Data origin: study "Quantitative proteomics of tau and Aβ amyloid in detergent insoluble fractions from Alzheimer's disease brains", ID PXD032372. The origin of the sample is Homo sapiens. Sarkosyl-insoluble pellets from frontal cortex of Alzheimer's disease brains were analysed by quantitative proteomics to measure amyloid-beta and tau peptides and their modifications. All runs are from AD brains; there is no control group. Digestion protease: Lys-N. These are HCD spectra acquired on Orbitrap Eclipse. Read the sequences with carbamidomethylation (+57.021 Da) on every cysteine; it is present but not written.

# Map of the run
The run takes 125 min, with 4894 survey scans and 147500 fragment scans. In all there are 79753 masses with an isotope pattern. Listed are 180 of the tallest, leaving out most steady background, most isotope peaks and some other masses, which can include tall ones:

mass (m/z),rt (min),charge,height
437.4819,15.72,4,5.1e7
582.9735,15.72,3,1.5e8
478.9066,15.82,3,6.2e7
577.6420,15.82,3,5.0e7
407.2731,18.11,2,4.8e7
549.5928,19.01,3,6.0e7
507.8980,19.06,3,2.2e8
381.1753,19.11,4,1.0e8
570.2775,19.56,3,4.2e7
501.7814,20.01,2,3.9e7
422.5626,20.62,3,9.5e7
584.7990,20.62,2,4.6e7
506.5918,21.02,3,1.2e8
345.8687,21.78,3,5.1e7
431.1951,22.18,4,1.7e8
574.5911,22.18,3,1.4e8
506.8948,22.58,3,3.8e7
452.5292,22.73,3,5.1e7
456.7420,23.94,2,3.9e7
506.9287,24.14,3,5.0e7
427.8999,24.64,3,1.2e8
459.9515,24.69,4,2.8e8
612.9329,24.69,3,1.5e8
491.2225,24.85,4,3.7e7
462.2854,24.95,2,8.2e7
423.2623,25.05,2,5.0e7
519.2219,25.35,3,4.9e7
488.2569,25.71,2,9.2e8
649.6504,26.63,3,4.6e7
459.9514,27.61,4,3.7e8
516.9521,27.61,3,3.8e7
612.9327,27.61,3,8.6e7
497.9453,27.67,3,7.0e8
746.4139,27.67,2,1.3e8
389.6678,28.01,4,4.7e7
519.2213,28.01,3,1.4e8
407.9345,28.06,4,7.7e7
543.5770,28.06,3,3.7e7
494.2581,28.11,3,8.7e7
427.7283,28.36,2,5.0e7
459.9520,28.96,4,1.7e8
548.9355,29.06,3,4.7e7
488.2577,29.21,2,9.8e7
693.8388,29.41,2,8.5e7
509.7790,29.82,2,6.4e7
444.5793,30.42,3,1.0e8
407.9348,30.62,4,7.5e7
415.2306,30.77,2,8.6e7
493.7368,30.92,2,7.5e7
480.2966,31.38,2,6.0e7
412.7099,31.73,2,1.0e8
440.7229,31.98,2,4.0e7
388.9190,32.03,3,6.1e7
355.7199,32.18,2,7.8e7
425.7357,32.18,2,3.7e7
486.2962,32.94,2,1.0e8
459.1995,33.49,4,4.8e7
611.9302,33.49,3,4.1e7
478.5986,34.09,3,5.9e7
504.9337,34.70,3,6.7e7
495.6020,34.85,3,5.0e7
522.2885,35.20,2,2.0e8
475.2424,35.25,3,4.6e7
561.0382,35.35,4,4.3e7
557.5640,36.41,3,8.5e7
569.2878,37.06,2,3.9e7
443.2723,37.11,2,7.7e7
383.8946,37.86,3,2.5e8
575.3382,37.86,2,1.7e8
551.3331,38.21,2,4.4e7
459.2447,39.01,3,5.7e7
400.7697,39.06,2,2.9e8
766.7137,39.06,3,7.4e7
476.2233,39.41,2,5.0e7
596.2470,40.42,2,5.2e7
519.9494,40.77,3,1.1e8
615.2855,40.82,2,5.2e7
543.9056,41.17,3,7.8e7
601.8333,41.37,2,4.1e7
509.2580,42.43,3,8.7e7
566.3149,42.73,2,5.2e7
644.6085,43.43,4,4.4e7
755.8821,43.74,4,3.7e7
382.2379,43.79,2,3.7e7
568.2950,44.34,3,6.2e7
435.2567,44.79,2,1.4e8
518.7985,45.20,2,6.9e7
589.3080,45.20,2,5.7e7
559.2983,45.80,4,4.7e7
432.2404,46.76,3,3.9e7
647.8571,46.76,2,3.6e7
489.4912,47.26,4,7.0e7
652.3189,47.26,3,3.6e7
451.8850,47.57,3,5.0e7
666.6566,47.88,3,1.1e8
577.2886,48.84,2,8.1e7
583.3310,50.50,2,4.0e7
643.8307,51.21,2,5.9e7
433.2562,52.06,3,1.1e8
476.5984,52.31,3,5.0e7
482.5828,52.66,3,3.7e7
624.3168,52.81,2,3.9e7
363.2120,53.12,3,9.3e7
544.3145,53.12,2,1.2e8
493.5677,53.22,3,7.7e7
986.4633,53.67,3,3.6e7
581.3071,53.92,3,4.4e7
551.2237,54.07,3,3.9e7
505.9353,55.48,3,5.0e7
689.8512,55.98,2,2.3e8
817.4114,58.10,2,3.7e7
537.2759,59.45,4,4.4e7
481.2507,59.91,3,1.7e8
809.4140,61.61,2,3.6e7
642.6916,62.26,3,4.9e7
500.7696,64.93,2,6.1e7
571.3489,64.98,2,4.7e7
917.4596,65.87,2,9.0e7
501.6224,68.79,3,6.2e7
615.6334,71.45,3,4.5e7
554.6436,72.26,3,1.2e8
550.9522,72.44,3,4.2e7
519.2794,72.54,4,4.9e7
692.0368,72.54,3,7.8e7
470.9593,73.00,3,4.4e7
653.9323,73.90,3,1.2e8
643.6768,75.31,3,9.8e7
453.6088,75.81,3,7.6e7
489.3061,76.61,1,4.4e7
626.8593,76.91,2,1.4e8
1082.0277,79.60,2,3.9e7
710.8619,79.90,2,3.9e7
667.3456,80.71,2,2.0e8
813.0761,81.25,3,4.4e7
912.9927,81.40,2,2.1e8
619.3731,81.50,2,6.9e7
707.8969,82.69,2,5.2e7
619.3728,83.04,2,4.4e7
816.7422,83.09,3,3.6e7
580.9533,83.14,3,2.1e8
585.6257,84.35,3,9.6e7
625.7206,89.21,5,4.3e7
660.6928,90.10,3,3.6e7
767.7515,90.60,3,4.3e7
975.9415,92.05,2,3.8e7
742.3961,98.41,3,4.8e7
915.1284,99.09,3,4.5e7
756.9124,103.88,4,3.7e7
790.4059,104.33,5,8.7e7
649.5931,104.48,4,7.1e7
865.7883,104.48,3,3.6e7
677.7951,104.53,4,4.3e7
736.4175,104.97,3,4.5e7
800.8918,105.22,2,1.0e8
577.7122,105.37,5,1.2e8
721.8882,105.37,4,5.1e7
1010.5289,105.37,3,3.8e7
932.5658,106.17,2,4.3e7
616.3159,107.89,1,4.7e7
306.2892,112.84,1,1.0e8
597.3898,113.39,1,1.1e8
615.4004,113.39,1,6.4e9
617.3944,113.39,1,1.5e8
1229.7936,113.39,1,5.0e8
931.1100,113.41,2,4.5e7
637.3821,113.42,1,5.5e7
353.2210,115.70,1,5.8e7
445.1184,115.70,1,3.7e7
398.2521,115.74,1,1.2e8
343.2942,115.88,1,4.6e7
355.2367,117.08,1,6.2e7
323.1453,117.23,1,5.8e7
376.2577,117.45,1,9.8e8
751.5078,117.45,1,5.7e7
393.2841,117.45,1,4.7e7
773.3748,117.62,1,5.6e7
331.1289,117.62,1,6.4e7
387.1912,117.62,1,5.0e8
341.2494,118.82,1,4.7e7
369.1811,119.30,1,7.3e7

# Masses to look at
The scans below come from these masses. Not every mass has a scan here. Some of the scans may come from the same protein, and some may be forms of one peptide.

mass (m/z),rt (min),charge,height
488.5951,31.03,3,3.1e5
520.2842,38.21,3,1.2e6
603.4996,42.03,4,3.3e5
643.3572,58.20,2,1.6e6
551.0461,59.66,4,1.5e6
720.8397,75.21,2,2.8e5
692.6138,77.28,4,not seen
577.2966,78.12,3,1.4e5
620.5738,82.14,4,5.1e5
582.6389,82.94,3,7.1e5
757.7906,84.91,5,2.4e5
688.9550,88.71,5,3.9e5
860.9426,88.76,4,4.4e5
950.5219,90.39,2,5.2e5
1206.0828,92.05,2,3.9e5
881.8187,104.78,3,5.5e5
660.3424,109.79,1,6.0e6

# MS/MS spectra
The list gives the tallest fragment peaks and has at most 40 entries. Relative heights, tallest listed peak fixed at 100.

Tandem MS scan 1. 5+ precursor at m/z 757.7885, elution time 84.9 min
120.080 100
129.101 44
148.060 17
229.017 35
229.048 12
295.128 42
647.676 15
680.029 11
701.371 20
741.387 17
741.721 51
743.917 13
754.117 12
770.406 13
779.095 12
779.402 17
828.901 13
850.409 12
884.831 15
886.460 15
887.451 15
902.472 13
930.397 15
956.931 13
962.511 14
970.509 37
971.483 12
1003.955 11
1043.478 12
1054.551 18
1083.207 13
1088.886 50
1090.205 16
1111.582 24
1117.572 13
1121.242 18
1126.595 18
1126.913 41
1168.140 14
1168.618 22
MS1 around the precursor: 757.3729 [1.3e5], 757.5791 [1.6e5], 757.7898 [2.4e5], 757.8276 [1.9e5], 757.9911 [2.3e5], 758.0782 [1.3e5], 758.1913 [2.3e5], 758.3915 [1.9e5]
Rank 1: KSEKDLEQRRAAGEVLEPANLLAEEKDEDLLFE, probability 90%
Protein: V-type proton ATPase subunit D (ATP6V1D, Q9Y5K8)
Peak annotations: 120.080 F immonium | 148.060 y1 | 295.128 y2 | 701.371 b6 | 741.387 b20^3 | 779.095 b21^3 | 970.509 b17^2 | 1054.551 b19^2 | 1088.886 b29^3 | 1111.582 b20^2 | 1126.595 b30^3 | 1168.140 b21^2

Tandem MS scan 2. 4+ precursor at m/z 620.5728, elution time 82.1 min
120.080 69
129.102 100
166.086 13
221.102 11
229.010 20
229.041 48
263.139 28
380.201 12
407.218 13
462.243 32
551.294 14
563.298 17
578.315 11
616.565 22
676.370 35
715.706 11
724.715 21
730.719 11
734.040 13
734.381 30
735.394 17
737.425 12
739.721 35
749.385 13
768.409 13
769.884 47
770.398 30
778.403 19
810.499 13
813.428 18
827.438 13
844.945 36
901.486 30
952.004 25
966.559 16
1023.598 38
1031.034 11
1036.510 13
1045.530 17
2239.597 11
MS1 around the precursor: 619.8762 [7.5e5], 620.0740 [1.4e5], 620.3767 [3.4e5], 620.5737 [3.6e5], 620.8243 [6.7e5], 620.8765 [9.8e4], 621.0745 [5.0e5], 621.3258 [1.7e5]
Rank 1: KEGDFTLSLRLYDQHIRGSPF, probability 90%
Protein: Tripartite motif-containing protein 2 (TRIM2, Q9C040)
Peak annotations: 120.080 F immonium | 166.086 y1 | 263.139 y2 | 407.218 y7^2 | 462.243 y8-H2O^2 | 563.298 y5 | 676.370 y6 | 739.721 b19^3 | 769.884 b13^2 | 813.428 y7 | 844.945 y14^2 | 901.486 y15^2 | 952.004 y16^2

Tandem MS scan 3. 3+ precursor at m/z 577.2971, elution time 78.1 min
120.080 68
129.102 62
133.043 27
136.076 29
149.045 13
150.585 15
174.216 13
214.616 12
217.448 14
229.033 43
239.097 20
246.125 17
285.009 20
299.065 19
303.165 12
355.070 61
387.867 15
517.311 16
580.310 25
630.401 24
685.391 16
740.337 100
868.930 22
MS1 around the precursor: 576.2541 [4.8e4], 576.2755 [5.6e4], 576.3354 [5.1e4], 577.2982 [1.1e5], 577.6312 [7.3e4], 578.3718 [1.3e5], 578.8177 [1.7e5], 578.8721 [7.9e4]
Rank 1: KQFLICSICLERY, probability 90%
Protein: Tripartite motif-containing protein 2 (TRIM2, Q9C040)
Peak annotations: 120.080 b2-H2O^2 | 133.043 C(cam) immonium | 136.076 Y immonium | 517.311 b4 | 580.310 y4 | 630.401 b5 | 740.337 y5

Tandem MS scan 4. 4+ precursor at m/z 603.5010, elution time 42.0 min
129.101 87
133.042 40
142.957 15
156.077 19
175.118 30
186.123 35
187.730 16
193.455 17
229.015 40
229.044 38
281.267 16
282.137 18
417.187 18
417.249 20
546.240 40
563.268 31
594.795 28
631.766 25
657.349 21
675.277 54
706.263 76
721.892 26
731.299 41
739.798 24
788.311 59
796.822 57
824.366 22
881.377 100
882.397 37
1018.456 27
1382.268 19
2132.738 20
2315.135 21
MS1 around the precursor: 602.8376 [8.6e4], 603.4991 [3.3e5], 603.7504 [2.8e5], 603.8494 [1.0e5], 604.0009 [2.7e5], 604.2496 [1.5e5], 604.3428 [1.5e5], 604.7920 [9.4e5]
Rank 1: KAGCECLNESDEHGFDNCLR, probability 99%
Protein: Thioredoxin-like protein 1 (TXNL1, O43396)
Peak annotations: 133.042 C(cam) immonium | 175.118 y1 | 417.187 b4 | 546.240 b5 | 631.766 y10^2 | 675.277 y11^2 | 706.263 b6 | 731.299 y12-NH3^2 | 739.798 y12^2 | 788.311 y13-NH3^2 | 796.822 y13^2 | 824.366 y6 | 881.377 y7 | 1018.456 y8

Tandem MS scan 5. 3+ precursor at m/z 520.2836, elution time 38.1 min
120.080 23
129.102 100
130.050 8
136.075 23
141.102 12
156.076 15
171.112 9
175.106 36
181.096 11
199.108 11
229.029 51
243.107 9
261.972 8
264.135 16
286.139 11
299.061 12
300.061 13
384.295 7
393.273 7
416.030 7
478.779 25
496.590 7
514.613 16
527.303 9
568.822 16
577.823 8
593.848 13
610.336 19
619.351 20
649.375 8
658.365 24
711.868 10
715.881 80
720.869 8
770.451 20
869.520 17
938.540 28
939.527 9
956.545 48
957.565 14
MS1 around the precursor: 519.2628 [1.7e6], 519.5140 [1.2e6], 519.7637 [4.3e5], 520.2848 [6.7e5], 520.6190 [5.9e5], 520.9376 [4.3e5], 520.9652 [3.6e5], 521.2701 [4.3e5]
Rank 1: KVIRSADVSPTTEGV, probability 99%
Protein: Tripartite motif-containing protein 2 (TRIM2, Q9C040)
Peak annotations: 171.112 int(PT-CO) | 175.106 y2 | 181.096 int(PT-H2O) | 199.108 int(PT) | 286.139 y3-H2O | 478.779 b9^2 | 514.613 prec-NH3^3 | 527.303 b10^2 | 568.822 b11-H2O^2 | 577.823 b11^2 | 619.351 b12-H2O^2 | 715.881 y14^2 | 770.451 b7 | 869.520 b8 | 938.540 b9-H2O | 939.527 b9-NH3 | 956.545 b9

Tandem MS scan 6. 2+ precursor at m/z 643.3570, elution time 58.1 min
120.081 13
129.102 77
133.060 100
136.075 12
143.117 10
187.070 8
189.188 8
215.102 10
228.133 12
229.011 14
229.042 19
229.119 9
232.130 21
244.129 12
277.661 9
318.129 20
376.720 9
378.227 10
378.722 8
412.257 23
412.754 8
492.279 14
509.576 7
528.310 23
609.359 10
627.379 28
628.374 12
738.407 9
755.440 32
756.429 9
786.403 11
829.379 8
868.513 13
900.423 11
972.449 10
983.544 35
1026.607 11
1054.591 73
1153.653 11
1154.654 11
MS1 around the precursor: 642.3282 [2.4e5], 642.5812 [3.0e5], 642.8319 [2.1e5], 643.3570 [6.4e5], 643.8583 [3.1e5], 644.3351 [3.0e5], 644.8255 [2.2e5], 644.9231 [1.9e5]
Rank 1: KASLQVQLDAVN, probability 99%
Protein: Tripartite motif-containing protein 2 (TRIM2, Q9C040)
Peak annotations: 133.060 y1 | 187.070 int(DA) | 215.102 y2-NH3 | 228.133 int(QV) | 229.119 int(LD) | 232.130 y2 | 378.227 b7^2 | 492.279 b9^2 | 528.310 b5 | 627.379 b6 | 738.407 b7-NH3 | 755.440 b7 | 868.513 b8 | 983.544 b9 | 1054.591 b10 | 1153.653 b11 | 1154.654 b11+i

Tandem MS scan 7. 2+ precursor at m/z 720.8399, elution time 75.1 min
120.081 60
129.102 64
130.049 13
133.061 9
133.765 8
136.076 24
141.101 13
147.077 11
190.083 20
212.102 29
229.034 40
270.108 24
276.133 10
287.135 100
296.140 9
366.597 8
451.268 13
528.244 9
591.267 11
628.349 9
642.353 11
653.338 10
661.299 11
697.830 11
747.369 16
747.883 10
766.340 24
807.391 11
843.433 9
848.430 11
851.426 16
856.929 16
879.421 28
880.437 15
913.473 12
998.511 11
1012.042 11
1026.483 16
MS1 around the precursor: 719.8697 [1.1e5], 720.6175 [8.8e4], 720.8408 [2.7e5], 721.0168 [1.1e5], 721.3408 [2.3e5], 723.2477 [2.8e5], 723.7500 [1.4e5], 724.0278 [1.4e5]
Rank 1: KACCVFIFQPNG, probability 90%
Protein: Tripartite motif-containing protein 2 (TRIM2, Q9C040)
Peak annotations: 120.081 F immonium | 190.083 y2 | 270.108 y3-NH3 | 287.135 y3 | 766.340 b6 | 851.426 a7 | 879.421 b7 | 1026.483 b8

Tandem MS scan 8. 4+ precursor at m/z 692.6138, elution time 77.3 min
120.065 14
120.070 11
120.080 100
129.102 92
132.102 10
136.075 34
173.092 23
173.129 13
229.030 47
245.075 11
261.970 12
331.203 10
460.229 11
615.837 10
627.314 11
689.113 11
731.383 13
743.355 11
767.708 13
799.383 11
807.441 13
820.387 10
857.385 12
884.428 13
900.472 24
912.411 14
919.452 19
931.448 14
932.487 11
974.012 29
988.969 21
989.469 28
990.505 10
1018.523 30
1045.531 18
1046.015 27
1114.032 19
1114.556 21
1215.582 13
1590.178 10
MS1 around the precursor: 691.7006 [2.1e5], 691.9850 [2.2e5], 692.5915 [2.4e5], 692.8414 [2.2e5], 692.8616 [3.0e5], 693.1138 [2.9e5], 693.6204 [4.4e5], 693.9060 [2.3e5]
Rank 1: KTVVLHIDGLDDTSRRNLCEEALL, probability 90%
Protein: Armadillo repeat-containing protein 1 (ARMC1, Q9NVT9)
Peak annotations: 132.102 y1 | 331.203 b6-NH3^2 | 731.383 y12^2 | 931.448 y16^2 | 988.969 y17^2 | 989.469 y17^2+i | 1045.531 y18^2 | 1114.032 y19^2

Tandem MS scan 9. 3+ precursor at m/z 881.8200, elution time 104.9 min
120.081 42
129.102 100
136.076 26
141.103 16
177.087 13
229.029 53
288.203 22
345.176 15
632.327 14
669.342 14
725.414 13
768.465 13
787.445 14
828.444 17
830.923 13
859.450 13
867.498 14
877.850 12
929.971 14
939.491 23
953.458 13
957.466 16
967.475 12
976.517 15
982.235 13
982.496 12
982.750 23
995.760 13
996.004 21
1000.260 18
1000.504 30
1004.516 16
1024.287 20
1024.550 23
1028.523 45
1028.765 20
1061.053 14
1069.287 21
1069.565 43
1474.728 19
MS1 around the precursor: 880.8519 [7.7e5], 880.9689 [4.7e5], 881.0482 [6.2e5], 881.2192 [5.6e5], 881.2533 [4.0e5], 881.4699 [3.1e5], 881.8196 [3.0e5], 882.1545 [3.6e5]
Rank 1: no confident match

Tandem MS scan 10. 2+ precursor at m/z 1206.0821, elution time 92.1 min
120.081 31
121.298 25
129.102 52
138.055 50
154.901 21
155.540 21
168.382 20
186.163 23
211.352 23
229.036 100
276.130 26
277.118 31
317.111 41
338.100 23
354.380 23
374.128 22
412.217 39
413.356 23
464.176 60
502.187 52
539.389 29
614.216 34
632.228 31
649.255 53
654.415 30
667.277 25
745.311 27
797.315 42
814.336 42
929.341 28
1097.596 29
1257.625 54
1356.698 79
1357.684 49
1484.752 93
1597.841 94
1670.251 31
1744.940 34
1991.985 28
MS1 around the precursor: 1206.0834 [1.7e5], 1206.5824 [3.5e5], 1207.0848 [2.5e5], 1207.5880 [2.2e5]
Rank 1: KILIADSNNQCVQIFSNDGQF, probability 90%
Protein: Tripartite motif-containing protein 2 (TRIM2, Q9C040)
Peak annotations: 120.081 F immonium | 277.118 y2-NH3 | 317.111 int(DSN) | 374.128 int(SNDG) | 464.176 int(FSND) | 539.389 b5 | 649.255 y6-H2O | 654.415 b6 | 667.277 y6 | 797.315 y7-NH3 | 814.336 y7 | 1097.596 b10 | 1257.625 b11 | 1356.698 b12 | 1484.752 b13 | 1597.841 b14

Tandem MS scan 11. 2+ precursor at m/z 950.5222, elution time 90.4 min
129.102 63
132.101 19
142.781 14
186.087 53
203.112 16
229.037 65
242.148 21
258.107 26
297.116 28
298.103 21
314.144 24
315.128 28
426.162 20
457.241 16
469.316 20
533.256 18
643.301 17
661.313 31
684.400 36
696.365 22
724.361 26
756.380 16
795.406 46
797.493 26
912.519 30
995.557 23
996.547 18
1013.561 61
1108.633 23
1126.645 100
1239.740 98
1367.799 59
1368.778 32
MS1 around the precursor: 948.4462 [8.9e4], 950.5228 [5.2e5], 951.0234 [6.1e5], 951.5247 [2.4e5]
Rank 1: KVLQSQLDTLLQGQESI, probability 99%
Protein: Tripartite motif-containing protein 2 (TRIM2, Q9C040)
Peak annotations: 132.101 y1 | 186.087 int(QG) | 242.148 int(LQ) | 258.107 int(QE) | 297.116 int(GQE-H2O) | 314.144 int(QGQ) | 315.128 int(GQE) | 457.241 int(LQSQ) | 469.316 b4 | 533.256 y5 | 643.301 y6-H2O | 661.313 y6 | 684.400 b6 | 756.380 y7-H2O | 797.493 b7 | 912.519 b8 | 995.557 b9-H2O | 996.547 b9-NH3 | 1013.561 b9 | 1108.633 b10-H2O | 1126.645 b10 | 1239.740 b11 | 1367.799 b12

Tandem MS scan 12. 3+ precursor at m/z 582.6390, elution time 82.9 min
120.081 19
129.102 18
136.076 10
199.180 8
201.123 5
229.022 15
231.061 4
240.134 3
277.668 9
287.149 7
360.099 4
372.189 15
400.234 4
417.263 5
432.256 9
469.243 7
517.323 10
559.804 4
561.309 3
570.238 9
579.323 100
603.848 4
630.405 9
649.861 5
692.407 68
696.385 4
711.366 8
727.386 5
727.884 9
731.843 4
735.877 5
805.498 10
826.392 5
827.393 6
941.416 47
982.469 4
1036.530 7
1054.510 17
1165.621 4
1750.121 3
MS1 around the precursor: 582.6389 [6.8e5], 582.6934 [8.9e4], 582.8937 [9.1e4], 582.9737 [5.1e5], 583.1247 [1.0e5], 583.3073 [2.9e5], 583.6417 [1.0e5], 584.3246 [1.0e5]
Rank 1: KENPIEDDLIFRVGT, probability 99%
Protein: Tripartite motif-containing protein 2 (TRIM2, Q9C040)
Peak annotations: 120.081 F immonium | 231.061 int(DD) | 240.134 b2-H2O | 372.189 b3 | 417.263 int(IFR) | 432.256 y4 | 469.243 b4 | 561.309 y5-H2O | 570.238 int(PIEDD) | 579.323 y5 | 692.407 y6 | 711.366 b6 | 735.877 b12^2 | 805.498 y7 | 826.392 b7 | 941.416 b8 | 1054.510 b9

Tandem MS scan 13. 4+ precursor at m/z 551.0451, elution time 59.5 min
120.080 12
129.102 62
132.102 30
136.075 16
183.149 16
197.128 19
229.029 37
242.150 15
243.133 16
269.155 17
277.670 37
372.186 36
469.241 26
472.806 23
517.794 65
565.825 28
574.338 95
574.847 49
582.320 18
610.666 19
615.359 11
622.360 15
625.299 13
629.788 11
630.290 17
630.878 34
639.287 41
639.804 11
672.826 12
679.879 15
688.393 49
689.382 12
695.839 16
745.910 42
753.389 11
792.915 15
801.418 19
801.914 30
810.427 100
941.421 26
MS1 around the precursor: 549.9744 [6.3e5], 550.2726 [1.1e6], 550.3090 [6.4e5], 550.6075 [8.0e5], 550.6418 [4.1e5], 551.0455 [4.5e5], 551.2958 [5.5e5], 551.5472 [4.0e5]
Relative to scan 12, the neutral mass is about 455.26 Da heavier. Shared peaks include scan 12's b3, b4 and b8.
Rank 1: KENPIEDDLIFRVGTKGRN, probability 90%
Protein: Tripartite motif-containing protein 2 (TRIM2, Q9C040)
Peak annotations: 120.080 F immonium | 243.133 int(IE) | 372.186 b3 | 469.241 b4 | 517.794 y9^2 | 565.825 y10-NH3^2 | 574.338 y10^2 | 582.320 b5 | 610.666 y16^3 | 622.360 y11-NH3^2 | 630.878 y11^2 | 679.879 y12-NH3^2 | 688.393 y12^2 | 745.910 y13^2 | 801.418 y14-H2O^2 | 801.914 y14-NH3^2 | 810.427 y14^2 | 941.421 b8

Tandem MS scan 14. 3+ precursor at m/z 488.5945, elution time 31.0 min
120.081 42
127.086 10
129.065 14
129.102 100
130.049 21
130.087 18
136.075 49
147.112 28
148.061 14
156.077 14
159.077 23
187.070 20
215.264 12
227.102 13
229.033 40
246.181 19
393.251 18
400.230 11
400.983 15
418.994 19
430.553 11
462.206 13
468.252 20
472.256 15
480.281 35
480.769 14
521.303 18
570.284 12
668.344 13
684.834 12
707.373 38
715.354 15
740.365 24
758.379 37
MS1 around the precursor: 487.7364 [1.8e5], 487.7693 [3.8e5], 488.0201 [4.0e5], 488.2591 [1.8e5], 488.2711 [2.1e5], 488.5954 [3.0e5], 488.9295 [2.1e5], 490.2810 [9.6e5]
Rank 1: KKLEEEGEQFVK, probability 99%
Protein: Sterol carrier protein 2 (SCP2, P22307)
Peak annotations: 120.081 F immonium | 129.102 b2^2 | 130.087 y1-NH3 | 147.112 y1 | 246.181 y2 | 393.251 y3 | 521.303 y4 | 668.344 y11^2 | 707.373 y6

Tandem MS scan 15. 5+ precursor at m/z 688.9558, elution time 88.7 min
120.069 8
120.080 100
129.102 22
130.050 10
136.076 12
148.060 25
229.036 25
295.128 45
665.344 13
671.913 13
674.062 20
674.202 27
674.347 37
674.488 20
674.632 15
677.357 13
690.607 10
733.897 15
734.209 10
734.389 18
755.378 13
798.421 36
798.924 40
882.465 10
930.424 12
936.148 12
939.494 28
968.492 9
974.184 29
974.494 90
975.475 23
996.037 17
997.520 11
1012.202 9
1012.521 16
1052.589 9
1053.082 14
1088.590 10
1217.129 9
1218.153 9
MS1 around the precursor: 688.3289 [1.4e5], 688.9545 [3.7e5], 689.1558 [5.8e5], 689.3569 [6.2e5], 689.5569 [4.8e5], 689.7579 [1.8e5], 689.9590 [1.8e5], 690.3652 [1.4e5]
Against scan 1, the neutral mass is about 344.16 Da lighter. Shared peaks include that scan's y1 and y2. Shifted by that mass, divided by the ion's charge: that scan's b17^2 to 798.421 (b14^2 here), b19^2 to 882.465 (b16^2 here), b20^2 to 939.494 (b17^2 here), b21^2 to 996.037 (b18^2 here).
Rank 1: KDLEQRRAAGEVLEPANLLAEEKDEDLLFE, probability 90%
Protein: V-type proton ATPase subunit D (ATP6V1D, Q9Y5K8)
Peak annotations: 120.080 F immonium | 130.050 y1-H2O | 148.060 y1 | 295.128 y2 | 677.357 b12^2 | 733.897 b13^2 | 798.421 b14^2 | 798.924 b14^2+i | 882.465 b16^2 | 939.494 b17^2 | 996.037 b18^2 | 1052.589 b19^2 | 1053.082 b19^2+i | 1217.129 b22^2

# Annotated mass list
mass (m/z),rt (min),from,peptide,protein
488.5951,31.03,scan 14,KKLEEEGEQFVK,SCP2
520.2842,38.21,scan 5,KVIRSADVSPTTEGV,TRIM2
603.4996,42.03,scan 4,KAGCECLNESDEHGFDNCLR,TXNL1
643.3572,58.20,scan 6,KASLQVQLDAVN,TRIM2
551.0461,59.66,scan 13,KENPIEDDLIFRVGTKGRN,TRIM2
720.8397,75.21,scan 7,KACCVFIFQPNG,TRIM2
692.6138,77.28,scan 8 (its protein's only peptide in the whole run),KTVVLHIDGLDDTSRRNLCEEALL,ARMC1 (rests on one peptide)
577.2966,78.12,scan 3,KQFLICSICLERY,TRIM2
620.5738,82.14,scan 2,KEGDFTLSLRLYDQHIRGSPF,TRIM2
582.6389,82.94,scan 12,KENPIEDDLIFRVGT,TRIM2
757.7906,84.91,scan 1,KSEKDLEQRRAAGEVLEPANLLAEEKDEDLLFE,ATP6V1D
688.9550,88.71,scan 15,KDLEQRRAAGEVLEPANLLAEEKDEDLLFE,ATP6V1D
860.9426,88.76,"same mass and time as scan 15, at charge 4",KDLEQRRAAGEVLEPANLLAEEKDEDLLFE,ATP6V1D
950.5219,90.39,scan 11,KVLQSQLDTLLQGQESI,TRIM2
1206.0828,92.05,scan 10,KILIADSNNQCVQIFSNDGQF,TRIM2
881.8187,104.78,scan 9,unlabelled,-
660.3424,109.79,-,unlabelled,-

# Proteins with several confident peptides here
- Scans 1 and 15: 2 peptides of V-type proton ATPase subunit D (ATP6V1D, Q9Y5K8). These scans cover residues 215-247 of its 247 residues.
- Scans 2, 3, 5, 6, 7, 10, 11, 12 and 13: 9 peptides of Tripartite motif-containing protein 2 (TRIM2, Q9C040). These scans cover residues 18-30, 162-173, 235-251, 397-417, 420-434, 464-482, 499-519 and 595-606 of its 744 residues.